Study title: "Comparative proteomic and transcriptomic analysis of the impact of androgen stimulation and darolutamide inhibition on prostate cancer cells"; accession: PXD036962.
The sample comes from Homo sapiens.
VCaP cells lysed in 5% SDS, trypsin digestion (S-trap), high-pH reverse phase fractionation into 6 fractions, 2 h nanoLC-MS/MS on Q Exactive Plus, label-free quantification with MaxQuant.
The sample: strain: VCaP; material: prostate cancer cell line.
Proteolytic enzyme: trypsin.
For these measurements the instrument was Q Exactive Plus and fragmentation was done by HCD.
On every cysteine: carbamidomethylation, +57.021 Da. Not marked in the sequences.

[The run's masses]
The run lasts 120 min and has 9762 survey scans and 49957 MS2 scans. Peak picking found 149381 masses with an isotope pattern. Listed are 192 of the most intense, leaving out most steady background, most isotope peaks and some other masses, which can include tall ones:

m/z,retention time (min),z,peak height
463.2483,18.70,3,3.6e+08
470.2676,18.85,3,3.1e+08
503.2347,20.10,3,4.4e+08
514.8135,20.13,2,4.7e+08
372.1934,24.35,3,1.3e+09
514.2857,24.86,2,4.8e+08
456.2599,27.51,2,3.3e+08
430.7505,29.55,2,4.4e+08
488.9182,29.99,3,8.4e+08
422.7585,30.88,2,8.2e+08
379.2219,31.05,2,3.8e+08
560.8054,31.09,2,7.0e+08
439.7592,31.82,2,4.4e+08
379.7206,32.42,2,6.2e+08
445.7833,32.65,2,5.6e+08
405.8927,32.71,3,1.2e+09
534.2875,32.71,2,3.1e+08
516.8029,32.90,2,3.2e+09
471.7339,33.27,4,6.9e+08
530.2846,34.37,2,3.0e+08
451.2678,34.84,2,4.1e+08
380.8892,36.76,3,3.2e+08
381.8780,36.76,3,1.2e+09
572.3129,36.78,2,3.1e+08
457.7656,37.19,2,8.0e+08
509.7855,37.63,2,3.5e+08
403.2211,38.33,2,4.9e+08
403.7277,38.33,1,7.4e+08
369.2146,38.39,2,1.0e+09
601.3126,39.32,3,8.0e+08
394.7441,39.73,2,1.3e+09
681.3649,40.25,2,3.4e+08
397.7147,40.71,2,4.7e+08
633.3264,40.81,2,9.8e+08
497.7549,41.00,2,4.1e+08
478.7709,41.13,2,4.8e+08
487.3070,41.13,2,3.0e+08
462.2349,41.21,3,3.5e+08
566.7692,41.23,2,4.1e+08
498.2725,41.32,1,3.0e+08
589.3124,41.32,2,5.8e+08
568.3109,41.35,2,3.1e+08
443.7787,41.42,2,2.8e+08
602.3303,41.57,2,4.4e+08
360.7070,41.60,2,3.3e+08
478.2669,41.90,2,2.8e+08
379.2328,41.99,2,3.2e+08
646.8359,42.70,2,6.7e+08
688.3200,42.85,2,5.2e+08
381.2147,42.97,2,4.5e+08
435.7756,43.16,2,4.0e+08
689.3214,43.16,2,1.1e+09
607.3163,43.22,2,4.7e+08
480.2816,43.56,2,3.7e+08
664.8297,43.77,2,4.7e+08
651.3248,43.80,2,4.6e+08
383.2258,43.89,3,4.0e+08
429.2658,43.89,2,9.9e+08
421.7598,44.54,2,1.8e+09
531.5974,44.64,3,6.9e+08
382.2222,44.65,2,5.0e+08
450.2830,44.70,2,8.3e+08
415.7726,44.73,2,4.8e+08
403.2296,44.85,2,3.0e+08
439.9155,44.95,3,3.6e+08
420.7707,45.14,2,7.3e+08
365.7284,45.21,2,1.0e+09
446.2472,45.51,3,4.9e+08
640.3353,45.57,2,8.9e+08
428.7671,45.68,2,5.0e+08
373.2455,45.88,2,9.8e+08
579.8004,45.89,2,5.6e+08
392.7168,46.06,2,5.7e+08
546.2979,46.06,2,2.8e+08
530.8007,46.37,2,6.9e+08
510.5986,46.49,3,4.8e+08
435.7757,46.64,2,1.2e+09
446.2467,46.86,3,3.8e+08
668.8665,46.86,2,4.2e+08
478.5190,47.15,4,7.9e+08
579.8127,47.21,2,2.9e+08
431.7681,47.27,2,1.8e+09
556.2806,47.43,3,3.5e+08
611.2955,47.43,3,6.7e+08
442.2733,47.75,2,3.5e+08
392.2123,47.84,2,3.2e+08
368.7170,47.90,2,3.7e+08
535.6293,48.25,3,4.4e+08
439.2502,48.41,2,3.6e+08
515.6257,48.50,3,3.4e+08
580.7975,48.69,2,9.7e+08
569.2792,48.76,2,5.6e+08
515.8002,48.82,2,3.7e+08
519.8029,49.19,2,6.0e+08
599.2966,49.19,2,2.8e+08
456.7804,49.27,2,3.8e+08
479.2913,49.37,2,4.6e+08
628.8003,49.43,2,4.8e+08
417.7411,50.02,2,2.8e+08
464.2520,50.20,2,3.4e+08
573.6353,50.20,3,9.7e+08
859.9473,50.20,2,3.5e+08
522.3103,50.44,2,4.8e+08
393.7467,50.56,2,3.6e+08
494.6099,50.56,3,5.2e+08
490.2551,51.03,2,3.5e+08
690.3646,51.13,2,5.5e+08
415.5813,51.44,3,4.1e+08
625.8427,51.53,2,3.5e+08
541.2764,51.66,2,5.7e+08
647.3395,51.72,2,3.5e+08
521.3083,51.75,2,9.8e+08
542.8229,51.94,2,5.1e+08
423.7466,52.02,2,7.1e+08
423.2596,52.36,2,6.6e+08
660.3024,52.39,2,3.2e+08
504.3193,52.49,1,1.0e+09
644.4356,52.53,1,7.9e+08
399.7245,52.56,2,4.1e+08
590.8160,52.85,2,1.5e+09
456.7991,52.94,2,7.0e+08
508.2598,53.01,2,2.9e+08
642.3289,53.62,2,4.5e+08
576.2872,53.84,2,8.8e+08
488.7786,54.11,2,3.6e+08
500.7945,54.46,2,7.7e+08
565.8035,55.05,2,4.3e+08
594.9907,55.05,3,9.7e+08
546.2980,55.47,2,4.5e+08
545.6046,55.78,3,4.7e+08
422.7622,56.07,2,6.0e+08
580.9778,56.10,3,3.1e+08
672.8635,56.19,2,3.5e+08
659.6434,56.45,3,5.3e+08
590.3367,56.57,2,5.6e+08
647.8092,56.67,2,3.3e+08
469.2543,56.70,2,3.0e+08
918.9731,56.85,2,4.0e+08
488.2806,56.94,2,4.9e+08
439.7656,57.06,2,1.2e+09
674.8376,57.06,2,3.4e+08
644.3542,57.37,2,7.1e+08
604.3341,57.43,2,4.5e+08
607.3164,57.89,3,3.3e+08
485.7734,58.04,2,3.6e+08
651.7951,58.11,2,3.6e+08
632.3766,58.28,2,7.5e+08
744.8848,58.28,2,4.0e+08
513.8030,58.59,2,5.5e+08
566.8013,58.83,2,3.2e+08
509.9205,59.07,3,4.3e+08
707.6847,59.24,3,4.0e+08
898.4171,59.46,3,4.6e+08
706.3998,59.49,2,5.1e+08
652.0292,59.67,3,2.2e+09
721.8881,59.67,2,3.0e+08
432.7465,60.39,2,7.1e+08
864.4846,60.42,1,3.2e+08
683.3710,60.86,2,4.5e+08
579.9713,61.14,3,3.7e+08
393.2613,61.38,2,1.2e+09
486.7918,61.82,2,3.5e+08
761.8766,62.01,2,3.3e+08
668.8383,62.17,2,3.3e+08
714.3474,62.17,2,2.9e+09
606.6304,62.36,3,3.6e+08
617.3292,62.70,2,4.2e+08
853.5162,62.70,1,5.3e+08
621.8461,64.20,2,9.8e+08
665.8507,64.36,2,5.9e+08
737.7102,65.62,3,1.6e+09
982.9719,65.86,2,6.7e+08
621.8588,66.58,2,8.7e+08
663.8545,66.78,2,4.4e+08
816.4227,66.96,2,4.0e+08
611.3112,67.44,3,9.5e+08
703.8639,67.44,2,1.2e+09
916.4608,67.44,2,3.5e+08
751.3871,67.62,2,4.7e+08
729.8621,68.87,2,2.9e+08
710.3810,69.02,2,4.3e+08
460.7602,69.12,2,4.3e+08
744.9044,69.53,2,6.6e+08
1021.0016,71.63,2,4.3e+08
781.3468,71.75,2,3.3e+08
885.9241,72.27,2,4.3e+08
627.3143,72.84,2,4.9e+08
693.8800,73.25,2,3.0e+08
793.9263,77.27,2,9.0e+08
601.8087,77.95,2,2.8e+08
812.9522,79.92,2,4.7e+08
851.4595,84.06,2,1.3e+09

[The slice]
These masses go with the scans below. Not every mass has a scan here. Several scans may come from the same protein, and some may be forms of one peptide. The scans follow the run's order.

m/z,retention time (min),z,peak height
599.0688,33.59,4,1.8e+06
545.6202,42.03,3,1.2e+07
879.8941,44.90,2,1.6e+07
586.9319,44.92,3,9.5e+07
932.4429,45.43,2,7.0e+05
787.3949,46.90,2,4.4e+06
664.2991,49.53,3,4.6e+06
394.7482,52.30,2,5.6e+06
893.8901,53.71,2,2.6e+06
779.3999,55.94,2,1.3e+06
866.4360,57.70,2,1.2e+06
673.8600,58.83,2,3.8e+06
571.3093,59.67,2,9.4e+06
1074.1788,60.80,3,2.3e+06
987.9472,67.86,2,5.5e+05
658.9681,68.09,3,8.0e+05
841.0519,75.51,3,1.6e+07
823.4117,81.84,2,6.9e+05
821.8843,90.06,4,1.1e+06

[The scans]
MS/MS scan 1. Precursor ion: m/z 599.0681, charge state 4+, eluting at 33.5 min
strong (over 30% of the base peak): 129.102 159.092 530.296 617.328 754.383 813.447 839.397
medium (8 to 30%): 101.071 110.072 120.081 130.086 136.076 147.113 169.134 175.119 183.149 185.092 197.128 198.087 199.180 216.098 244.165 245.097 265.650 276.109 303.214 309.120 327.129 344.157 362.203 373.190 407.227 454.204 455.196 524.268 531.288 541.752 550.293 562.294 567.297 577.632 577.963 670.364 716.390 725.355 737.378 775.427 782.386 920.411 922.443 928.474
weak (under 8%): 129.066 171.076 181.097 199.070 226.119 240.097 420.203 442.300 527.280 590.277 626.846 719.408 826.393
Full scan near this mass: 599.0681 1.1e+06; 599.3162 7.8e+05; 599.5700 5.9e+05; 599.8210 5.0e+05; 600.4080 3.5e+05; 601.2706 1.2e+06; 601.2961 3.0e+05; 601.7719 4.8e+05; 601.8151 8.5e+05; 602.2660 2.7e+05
Interpreted peaks: 147.11 y1, 362.20 y3, 530.30 y5, 265.65 y5^2+, 617.33 y6, 716.39 y7, 813.45 y8, 407.23 y8^2+, 928.47 y9, 626.85 y12^2+, 670.36 y13^2+, 775.43 y15^2+, 216.10 b2, 344.16 b3, 129.10 y1-H2O, 130.09 y1-NH3, 198.09 b2-H2O, 199.07 b2-NH3, 327.13 b3-NH3, 454.20 b4-H2O, 826.39 b7-H2O, 101.07 a1, 373.19 int. PM[+15.9949]K
Candidate peptides:
- QSQQPM[+15.9949]KPISPVKDPVSPASQK (prob. 99%)

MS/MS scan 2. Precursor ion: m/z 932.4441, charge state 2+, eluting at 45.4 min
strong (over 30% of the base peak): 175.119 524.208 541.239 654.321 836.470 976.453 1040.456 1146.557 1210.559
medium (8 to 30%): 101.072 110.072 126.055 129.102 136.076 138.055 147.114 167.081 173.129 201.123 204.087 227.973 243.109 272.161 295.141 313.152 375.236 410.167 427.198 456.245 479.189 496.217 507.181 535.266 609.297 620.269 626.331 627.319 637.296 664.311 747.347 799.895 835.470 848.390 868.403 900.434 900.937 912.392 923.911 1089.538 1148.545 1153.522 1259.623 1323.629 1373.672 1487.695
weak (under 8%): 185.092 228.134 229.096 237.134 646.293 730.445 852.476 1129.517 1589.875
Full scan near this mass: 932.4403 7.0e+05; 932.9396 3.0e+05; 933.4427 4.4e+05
Interpreted peaks: 175.12 y1, 375.24 y3, 535.27 y4, 664.31 y5, 912.39 y7, 1040.46 y8, 1153.52 y9, 1210.56 y10, 1323.63 y11, 185.09 b2, 313.15 b3, 427.20 b4, 541.24 b5, 654.32 b6, 646.29 y5-H2O, 747.35 y6-CH4SO, 848.39 y7-CH4SO, 976.45 y8-CH4SO, 1089.54 y9-CH4SO, 1146.56 y10-CH4SO, 167.08 b2-H2O, 295.14 b3-H2O, 410.17 b4-NH3, 524.21 b5-NH3, 637.30 b6-NH3, 626.33 a6, 101.07 imm. Q
Candidate peptides:
- PSQNNIGIQTM[+15.9949]ECSLR (prob. 99%)

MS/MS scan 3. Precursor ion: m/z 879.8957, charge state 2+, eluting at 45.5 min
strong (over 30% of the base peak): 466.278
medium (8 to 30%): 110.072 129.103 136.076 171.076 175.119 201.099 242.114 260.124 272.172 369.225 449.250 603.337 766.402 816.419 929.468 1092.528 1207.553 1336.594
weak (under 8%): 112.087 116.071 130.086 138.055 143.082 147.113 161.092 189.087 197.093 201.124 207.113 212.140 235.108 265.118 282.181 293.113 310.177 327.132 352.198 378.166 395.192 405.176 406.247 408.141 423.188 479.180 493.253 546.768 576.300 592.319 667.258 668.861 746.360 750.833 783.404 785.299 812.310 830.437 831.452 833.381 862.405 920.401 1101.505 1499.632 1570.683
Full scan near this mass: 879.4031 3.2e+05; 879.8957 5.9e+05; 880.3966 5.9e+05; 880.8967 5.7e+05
Interpreted peaks: 175.12 y1, 272.17 y2, 369.23 y3, 466.28 y4, 603.34 y5, 766.40 y6, 929.47 y7, 1092.53 y8, 546.77 y8^2+, 1207.55 y9, 1336.59 y10, 189.09 b2, 260.12 b3, 423.19 b4, 667.26 b6, 352.20 y3-NH3, 449.25 y4-NH3, 171.08 b2-H2O, 242.11 b3-H2O, 405.18 b4-H2O, 812.31 b7-H2O, 161.09 a2, 395.19 a4, 207.11 int. AY-CO, 235.11 int. AY, 265.12 int. YE-CO, 293.11 int. YE, 327.13 int. YY, 408.14 int. YED, 479.18 int. AYED, 110.07 imm. H, 112.09 imm. R-NH3, 136.08 imm. Y
Candidate peptides:
- STAYEDYYYHPPPR (prob. 99%)

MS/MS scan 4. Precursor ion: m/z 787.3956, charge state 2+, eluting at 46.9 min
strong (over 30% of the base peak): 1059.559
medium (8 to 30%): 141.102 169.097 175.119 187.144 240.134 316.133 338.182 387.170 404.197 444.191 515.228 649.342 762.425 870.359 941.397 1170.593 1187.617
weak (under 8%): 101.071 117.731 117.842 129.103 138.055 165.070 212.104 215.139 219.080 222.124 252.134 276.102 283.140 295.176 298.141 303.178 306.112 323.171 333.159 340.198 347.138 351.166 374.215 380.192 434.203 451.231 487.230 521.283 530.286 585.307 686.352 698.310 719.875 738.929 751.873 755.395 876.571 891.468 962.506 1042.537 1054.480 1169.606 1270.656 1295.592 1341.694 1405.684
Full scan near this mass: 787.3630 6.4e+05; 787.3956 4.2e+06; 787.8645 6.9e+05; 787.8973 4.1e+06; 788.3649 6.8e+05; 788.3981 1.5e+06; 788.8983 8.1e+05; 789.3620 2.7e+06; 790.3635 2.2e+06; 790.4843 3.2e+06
Interpreted peaks: 175.12 y1, 303.18 y2, 374.22 y3, 521.28 y4, 649.34 y5, 762.43 y6, 891.47 y7, 962.51 y8, 1059.56 y9, 530.29 y9^2+, 1187.62 y10, 1405.68 y12, 751.87 y13^2+, 169.10 b2, 240.13 b3, 387.17 b4, 515.23 b5, 1042.54 y9-NH3, 1169.61 y10-H2O, 1170.59 y10-NH3, 585.31 y10-H2O^2+, 1270.66 y11-CH4SO, 1341.69 y12-CH4SO, 719.88 y13-CH4SO^2+, 222.12 b3-H2O, 323.17 b4-CH4SO, 451.23 b5-CH4SO, 141.10 a2, 487.23 a5, 755.40 parent-CH4SO^2+, 219.08 int. AM[+15.9949], 276.10 int. M[+15.9949]Q, 298.14 int. PAE, 316.13 int. PAM[+15.9949], 347.14 int. AM[+15.9949]Q, 444.19 int. PAM[+15.9949]Q, 686.35 int. PAEIQF, 101.07 imm. Q
Candidate peptides:
- APAM[+15.9949]QPAEIQFAQR (prob. 99%)

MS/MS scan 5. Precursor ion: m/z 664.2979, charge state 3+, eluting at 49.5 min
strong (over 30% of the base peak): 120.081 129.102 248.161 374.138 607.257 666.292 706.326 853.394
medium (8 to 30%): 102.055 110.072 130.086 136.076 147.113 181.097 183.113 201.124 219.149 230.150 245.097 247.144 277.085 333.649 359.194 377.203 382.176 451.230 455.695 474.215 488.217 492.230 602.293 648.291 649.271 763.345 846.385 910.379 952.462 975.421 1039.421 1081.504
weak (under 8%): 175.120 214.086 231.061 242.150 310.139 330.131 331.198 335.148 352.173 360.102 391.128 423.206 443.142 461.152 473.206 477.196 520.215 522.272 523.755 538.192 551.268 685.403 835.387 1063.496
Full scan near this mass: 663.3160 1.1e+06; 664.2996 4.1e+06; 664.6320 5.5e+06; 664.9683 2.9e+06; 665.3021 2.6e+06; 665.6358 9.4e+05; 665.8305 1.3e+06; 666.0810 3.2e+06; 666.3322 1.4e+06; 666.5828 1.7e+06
Interpreted peaks: 147.11 y1, 248.16 y2, 377.20 y3, 492.23 y4, 607.26 y5, 706.33 y6, 853.39 y7, 952.46 y8, 1081.50 y9, 423.21 b3, 551.27 b4, 666.29 b5, 333.65 b5^2+, 763.35 b6, 382.18 b6^2+, 910.38 b7, 455.70 b7^2+, 1039.42 b8, 520.22 b8^2+, 129.10 y1-H2O, 130.09 y1-NH3, 230.15 y2-H2O, 359.19 y3-H2O, 474.22 y4-H2O, 835.39 y7-H2O, 1063.50 y9-H2O, 602.29 b5-CH4SO, 649.27 b5-NH3, 846.39 b7-CH4SO, 975.42 b8-CH4SO, 219.15 int. VF-CO, 231.06 int. DD, 245.10 int. PM[+15.9949], 247.14 int. VF, 277.09 int. M[+15.9949]E, 330.13 int. VDD, 360.10 int. DDE, 374.14 int. PM[+15.9949]E, 391.13 int. M[+15.9949]QD, 461.15 int. DDET, 473.21 int. PM[+15.9949]EV, 477.20 int. FVDD, 102.06 imm. E, 120.08 imm. F
Candidate peptides:
- KFM[+15.9949]QDPM[+15.9949]EVFVDDETK (prob. 99%)

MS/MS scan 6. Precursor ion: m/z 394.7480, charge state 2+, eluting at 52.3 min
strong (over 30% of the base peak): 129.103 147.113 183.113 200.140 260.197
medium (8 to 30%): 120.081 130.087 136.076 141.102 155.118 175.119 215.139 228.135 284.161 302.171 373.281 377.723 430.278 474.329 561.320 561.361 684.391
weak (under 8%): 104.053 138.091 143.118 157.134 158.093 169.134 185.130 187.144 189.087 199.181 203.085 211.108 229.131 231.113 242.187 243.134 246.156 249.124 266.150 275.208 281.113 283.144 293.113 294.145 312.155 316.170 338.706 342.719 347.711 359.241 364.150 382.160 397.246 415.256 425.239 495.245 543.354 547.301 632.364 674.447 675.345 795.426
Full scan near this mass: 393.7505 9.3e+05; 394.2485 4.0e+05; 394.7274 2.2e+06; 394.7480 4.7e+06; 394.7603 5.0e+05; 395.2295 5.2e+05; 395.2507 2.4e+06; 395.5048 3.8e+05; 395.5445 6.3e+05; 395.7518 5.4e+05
Interpreted peaks: 147.11 y1, 260.20 y2, 373.28 y3, 474.33 y4, 561.36 y5, 674.45 y6, 228.14 b2, 129.10 y1-H2O, 130.09 y1-NH3, 242.19 y2-H2O, 543.35 y5-H2O, 211.11 b2-NH3, 200.14 a2, 284.16 int. LST-H2O, 302.17 int. LST, 415.26 int. LSTI
Candidate peptides:
- NLSTILK (prob. 99%)

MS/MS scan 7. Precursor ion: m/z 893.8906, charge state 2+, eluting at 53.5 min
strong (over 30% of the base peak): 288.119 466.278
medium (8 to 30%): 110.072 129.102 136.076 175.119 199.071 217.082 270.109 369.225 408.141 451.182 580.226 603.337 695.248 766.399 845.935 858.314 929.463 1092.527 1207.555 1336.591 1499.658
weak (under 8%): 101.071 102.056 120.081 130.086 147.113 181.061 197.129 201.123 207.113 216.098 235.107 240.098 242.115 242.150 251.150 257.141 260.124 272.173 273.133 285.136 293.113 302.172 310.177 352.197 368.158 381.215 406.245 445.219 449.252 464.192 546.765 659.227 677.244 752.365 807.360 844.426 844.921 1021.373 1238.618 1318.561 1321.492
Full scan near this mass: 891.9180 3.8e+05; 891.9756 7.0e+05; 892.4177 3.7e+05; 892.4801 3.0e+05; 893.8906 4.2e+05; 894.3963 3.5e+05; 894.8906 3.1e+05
Relative to scan 3, the neutral mass is about 27.99 Da heavier. Recurring here: scan 3's y4, y5, y6, y7, y8, y8^2+, y9 and y10. Shifted by that mass: scan 3's b2 to 217.08, b3 to 288.12, b4 to 451.18, b6 to 695.25.
Interpreted peaks: 175.12 y1, 272.17 y2, 369.23 y3, 466.28 y4, 603.34 y5, 766.40 y6, 929.46 y7, 1092.53 y8, 546.77 y8^2+, 1207.56 y9, 1336.59 y10, 1499.66 y11, 217.08 b2, 288.12 b3, 451.18 b4, 580.23 b5, 695.25 b6, 858.31 b7, 1021.37 b8, 1321.49 b10, 352.20 y3-NH3, 449.25 y4-NH3, 199.07 b2-H2O, 270.11 b3-H2O, 677.24 b6-H2O, 260.12 a3, 207.11 int. AY-CO, 235.11 int. AY, 293.11 int. YE, 408.14 int. YED, 464.19 int. YYH, 102.06 imm. E, 110.07 imm. H, 136.08 imm. Y
Candidate peptides:
- [+27.9949]-STAYEDYYYHPPPR (prob. 90%)

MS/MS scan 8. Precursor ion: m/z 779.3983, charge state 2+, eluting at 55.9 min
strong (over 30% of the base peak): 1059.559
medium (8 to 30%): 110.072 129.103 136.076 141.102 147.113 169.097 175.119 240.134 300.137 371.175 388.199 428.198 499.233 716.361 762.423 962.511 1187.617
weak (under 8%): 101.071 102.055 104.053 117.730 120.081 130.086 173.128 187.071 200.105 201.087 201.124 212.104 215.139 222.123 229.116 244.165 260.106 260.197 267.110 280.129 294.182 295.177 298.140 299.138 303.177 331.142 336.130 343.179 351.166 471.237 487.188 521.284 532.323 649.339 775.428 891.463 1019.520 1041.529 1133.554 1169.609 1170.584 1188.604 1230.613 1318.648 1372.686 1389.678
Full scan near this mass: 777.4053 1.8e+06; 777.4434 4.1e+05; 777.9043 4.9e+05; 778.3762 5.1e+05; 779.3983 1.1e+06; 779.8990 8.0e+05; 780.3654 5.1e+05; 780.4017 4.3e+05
Compared with scan 4, this peptide measures about 15.99 Da lighter. Shared peaks include scan 4's y2, y4, y5, y6, y7, y8, y9 and y10. Moved by the same mass: that scan's b4 to 371.18, b5 to 499.23, y12 to 1389.68.
Interpreted peaks: 175.12 y1, 303.18 y2, 521.28 y4, 649.34 y5, 762.42 y6, 891.46 y7, 962.51 y8, 1059.56 y9, 1187.62 y10, 1318.65 y11, 1389.68 y12, 169.10 b2, 240.13 b3, 371.18 b4, 499.23 b5, 1169.61 y10-H2O, 1170.58 y10-NH3, 1372.69 y12-NH3, 222.12 b3-H2O, 141.10 a2, 343.18 a4, 471.24 a5, 200.11 int. AQ, 201.09 int. AE, 260.11 int. MQ, 280.13 int. PAE-H2O, 298.14 int. PAE, 300.14 int. PAM, 331.14 int. AMQ, 428.20 int. PAMQ, 101.07 imm. Q, 102.06 imm. E, 104.05 imm. M, 120.08 imm. F
Candidate peptides:
- APAMQPAEIQFAQR (prob. 99%)

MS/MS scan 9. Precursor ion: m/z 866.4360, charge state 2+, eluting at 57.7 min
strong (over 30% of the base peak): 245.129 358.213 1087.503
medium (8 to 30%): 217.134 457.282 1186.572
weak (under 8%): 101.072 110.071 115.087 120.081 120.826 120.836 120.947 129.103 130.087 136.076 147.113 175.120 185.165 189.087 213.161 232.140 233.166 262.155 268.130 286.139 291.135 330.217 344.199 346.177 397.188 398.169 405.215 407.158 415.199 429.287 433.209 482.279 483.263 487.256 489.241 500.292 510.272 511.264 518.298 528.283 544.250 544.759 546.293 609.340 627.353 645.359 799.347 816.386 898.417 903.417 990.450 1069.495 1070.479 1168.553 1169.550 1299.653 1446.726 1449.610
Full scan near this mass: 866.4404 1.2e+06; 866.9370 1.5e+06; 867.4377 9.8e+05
Interpreted peaks: 175.12 y1, 232.14 y2, 489.24 y4, 816.39 y7, 903.42 y8, 990.45 y9, 1087.50 y10, 544.25 y10^2+, 1186.57 y11, 1299.65 y12, 1446.73 y13, 189.09 b2, 286.14 b3, 433.21 b4, 546.29 b5, 645.36 b6, 1069.50 y10-H2O, 1070.48 y10-NH3, 1168.55 y11-H2O, 1169.55 y11-NH3, 268.13 b3-H2O, 415.20 b4-H2O, 528.28 b5-H2O, 627.35 b6-H2O, 405.22 a4, 518.30 a5, 185.17 int. IV-CO, 213.16 int. IV, 217.13 int. PF-CO, 245.13 int. PF, 346.18 int. TPF, 358.21 int. PFI, 457.28 int. PFIV, 101.07 imm. Q, 120.08 imm. F
Candidate peptides:
- STPFIVPSSPTEQEGR (prob. 99%)

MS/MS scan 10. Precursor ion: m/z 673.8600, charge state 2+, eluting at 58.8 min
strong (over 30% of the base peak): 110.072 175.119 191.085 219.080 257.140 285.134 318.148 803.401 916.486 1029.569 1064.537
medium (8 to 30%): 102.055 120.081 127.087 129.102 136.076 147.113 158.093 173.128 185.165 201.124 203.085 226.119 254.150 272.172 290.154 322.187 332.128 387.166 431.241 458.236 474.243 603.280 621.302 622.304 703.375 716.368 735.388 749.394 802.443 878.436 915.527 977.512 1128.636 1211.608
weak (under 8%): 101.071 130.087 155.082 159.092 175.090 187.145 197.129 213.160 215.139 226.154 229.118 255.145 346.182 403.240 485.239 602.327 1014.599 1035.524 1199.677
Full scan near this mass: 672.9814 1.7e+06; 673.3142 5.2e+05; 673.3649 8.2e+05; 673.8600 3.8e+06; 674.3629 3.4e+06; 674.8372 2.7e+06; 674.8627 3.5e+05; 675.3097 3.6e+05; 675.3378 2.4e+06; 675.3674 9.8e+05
Interpreted peaks: 175.12 y1, 346.18 y3, 474.24 y4, 603.28 y5, 716.37 y6, 803.40 y7, 916.49 y8, 1029.57 y9, 1128.64 y10, 1199.68 y11, 219.08 b2, 318.15 b3, 158.09 y1-NH3, 155.08 b2-CH4SO, 254.15 b3-CH4SO, 191.09 a2, 290.15 a3, 173.13 int. LS-CO, 185.17 int. VI-CO, 201.12 int. LS, 213.16 int. VI, 101.07 imm. Q, 102.06 imm. E
Candidate peptides:
- M[+15.9949]AVILSLEQGNR (prob. 99%)
Apparently also in the isolation window: HFSVEGQLEFR/2 at m/z 674.84, with 285.13 b2, 322.19 y2, 749.39 y6, 878.44 y7, 977.51 y8, 1064.54 y9, 1211.61 y10

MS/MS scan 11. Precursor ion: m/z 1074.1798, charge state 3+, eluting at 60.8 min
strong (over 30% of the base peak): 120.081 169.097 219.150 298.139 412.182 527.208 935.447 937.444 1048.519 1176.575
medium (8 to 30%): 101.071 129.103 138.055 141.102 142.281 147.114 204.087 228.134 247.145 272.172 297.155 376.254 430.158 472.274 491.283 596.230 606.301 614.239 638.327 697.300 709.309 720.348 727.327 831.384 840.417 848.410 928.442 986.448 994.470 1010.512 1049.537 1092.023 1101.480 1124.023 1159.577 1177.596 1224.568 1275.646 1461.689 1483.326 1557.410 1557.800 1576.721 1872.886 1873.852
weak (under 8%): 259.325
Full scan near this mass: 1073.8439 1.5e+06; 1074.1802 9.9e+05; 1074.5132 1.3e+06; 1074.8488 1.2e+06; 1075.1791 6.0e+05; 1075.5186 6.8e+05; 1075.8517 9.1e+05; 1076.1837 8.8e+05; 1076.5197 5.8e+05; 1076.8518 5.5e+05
Interpreted peaks: 147.11 y1, 376.25 y3, 491.28 y4, 606.30 y5, 720.35 y6, 848.41 y7, 935.45 y8, 1048.52 y9, 1176.58 y10, 1275.65 y11, 638.33 y11^2+, 1461.69 y13, 1576.72 y14, 1872.89 y17, 1124.02 y20^2+, 247.15 b2, 129.10 y1-H2O, 831.38 y7-NH3, 1159.58 y10-NH3, 928.44 y17-NH3^2+, 1092.02 y20-CH4SO^2+, 219.15 a2, 141.10 int. PA-CO, 169.10 int. PA, 228.13 int. VQ, 297.16 int. PAQ, 298.14 int. PAE, 412.18 int. PAEN, 430.16 int. AEND, 527.21 int. PAEND, 614.24 int. PAENDS, 101.07 imm. Q, 120.08 imm. F
Candidate peptides:
- FVPAENDSILM[+15.9949]NPAQDGEVQLSQNDDKTK as its M+1 isotope (prob. 90%)

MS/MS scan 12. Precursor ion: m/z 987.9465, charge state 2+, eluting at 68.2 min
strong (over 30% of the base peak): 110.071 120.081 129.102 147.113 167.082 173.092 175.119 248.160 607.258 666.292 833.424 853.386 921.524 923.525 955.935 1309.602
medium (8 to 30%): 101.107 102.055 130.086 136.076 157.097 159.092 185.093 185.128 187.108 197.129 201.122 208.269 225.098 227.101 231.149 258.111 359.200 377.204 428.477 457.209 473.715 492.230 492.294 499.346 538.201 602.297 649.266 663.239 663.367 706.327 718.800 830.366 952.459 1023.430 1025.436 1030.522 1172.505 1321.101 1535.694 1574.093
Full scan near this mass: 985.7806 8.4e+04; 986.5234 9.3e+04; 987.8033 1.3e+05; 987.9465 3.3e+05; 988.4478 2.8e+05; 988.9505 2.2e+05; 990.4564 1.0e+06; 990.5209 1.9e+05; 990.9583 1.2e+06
Relative to scan 5, the neutral mass is about 15.99 Da lighter. Recurring here: scan 5's b5, y1, y2, y3, y4, y5, y6 and y8. Shifted by that mass: scan 5's b8 to 1023.43.
Interpreted peaks: 147.11 y1, 248.16 y2, 377.20 y3, 492.23 y4, 607.26 y5, 706.33 y6, 952.46 y8, 1309.60 y11, 666.29 b5, 1023.43 b8, 129.10 y1-H2O, 130.09 y1-NH3, 602.30 b5-CH4SO, 649.27 b5-NH3, 101.11 a1, 457.21 int. PMEV, 538.20 int. FM[+15.9949]QD, 102.06 imm. E, 120.08 imm. F
Candidate peptides:
- KFM[+15.9949]QDPMEVFVDDETK (prob. 99%)

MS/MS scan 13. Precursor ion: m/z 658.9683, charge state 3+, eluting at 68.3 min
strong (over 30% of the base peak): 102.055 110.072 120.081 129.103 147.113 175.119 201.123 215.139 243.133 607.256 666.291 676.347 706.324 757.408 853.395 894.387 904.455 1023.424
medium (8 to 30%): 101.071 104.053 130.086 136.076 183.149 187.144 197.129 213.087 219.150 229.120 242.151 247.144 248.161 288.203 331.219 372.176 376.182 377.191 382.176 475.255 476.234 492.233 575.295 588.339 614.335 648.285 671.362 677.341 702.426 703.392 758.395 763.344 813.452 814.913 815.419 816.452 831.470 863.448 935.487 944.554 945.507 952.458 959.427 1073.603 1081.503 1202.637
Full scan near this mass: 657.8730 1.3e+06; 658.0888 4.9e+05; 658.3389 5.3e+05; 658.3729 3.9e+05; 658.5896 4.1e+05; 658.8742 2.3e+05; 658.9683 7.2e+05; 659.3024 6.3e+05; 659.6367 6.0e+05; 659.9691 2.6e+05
Same neutral mass as scan 12, at another charge and at about the same time. Shared peaks include that scan's b5, b8, y1, y2, y4, y5, y6 and y8.
Interpreted peaks: 147.11 y1, 248.16 y2, 492.23 y4, 607.26 y5, 706.32 y6, 853.40 y7, 952.46 y8, 1081.50 y9, 666.29 b5, 763.34 b6, 382.18 b6^2+, 894.39 b7, 1023.42 b8, 129.10 y1-H2O, 130.09 y1-NH3, 648.29 b5-H2O, 959.43 b8-CH4SO, 475.26 int. EVFV, 101.07 imm. Q, 102.06 imm. E, 104.05 imm. M, 120.08 imm. F
Candidate peptides:
- KFM[+15.9949]QDPMEVFVDDETK (prob. 99%)

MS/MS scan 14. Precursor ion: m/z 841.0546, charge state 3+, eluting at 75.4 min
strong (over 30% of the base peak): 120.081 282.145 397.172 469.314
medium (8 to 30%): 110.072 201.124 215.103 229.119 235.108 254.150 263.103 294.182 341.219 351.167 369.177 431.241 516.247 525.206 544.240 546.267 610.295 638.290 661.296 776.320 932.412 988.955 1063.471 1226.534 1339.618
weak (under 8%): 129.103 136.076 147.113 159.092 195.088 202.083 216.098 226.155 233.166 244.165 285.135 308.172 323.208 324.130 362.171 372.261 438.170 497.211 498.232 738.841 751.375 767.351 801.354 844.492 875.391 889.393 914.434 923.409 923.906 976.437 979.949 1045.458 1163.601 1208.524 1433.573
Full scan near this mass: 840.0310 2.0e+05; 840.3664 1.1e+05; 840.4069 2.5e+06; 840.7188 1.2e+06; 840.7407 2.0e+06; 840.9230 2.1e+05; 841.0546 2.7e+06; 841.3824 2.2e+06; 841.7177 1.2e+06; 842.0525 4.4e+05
Interpreted peaks: no assignments
Candidate peptides: none found

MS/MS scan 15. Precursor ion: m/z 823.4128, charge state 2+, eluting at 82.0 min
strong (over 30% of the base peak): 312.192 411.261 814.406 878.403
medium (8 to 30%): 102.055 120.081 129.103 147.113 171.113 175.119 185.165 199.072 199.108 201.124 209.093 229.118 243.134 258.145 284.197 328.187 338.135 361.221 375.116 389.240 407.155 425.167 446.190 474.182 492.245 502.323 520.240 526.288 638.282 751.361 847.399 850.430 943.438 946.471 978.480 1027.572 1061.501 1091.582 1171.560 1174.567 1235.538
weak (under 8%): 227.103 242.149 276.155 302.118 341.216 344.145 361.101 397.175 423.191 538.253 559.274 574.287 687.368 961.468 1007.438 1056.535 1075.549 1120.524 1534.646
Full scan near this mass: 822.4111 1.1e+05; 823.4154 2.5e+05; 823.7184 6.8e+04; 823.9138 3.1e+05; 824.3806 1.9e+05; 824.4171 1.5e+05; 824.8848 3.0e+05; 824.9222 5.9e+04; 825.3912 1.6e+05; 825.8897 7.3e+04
Interpreted peaks: 175.12 y1, 361.22 y3, 878.40 y8, 1007.44 y9, 1120.52 y10, 199.11 b2, 312.19 b3, 411.26 b4, 526.29 b5, 1056.54 y10-CH4SO, 1171.56 y11-CH4SO, 171.11 a2, 284.20 a3, 814.41 parent-H2O^2+, 201.12 int. DL-CO, 209.09 int. EP-H2O, 227.10 int. EP, 229.12 int. DL, 243.13 int. LE, 328.19 int. LVD, 102.06 imm. E
Candidate peptides:
- [+27.9949]-AVLVDLEPGTM[+15.9949]DSVR (prob. 85%)
- something else (prob. 15%)

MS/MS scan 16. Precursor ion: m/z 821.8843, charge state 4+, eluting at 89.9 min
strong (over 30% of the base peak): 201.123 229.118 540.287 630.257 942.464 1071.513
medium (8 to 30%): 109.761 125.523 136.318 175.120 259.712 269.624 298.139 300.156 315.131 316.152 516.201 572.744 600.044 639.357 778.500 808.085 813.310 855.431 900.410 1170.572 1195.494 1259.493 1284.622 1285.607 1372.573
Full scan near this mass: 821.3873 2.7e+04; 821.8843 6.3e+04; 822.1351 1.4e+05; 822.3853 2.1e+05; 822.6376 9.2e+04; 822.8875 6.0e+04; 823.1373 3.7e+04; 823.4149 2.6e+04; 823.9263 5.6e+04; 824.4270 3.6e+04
Interpreted peaks: 175.12 y1, 540.29 y4, 639.36 y5, 855.43 y7, 942.46 y8, 1071.51 y9, 1170.57 y10, 1284.62 y11, 900.41 y16^2+, 229.12 b2, 300.16 b3, 572.74 b10^2+, 1259.49 b11, 630.26 b11^2+, 1372.57 b12, 201.12 a2, 298.14 int. IDS-H2O, 315.13 int. EAN, 316.15 int. IDS
Candidate peptides:
- DLAM[+15.9949]M[+15.9949]IHDQGDLIDSIEANVESSEVHVER (prob. 99%)

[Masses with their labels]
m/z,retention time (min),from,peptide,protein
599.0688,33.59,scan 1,QSQQPM[+15.9949]KPISPVKDPVSPASQK,TP53BP1
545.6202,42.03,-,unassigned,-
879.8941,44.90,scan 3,STAYEDYYYHPPPR,HNRNPR
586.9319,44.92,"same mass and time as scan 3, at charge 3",STAYEDYYYHPPPR,HNRNPR
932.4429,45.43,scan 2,PSQNNIGIQTM[+15.9949]ECSLR,TP53BP1
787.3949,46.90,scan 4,APAM[+15.9949]QPAEIQFAQR,RRP1B
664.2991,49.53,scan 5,KFM[+15.9949]QDPM[+15.9949]EVFVDDETK,DDX39A
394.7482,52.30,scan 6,NLSTILK,RAD1
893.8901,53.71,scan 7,[+27.9949]-STAYEDYYYHPPPR,HNRNPR
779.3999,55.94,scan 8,APAMQPAEIQFAQR,RRP1B
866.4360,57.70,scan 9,STPFIVPSSPTEQEGR,TP53BP1
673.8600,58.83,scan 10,M[+15.9949]AVILSLEQGNR,TP53BP1
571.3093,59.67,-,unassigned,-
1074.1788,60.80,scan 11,FVPAENDSILM[+15.9949]NPAQDGEVQLSQNDDKTK as its M+1 isotope,TP53BP1
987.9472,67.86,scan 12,KFM[+15.9949]QDPMEVFVDDETK,DDX39A
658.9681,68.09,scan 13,KFM[+15.9949]QDPMEVFVDDETK,DDX39A
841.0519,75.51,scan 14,unassigned,-
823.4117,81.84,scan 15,[+27.9949]-AVLVDLEPGTM[+15.9949]DSVR,TUBB4B (or a close relative)
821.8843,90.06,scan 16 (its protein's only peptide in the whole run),DLAM[+15.9949]M[+15.9949]IHDQGDLIDSIEANVESSEVHVER,STX12 (rests on one peptide)

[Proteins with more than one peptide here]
- Scans 1, 2, 9, 10 and 11: 5 peptides of TP53-binding protein 1 (TP53BP1, Q12888). These scans cover residues 372-387, 559-587, 1085-1106, 1147-1162 and 1584-1595 of its 1972 residues.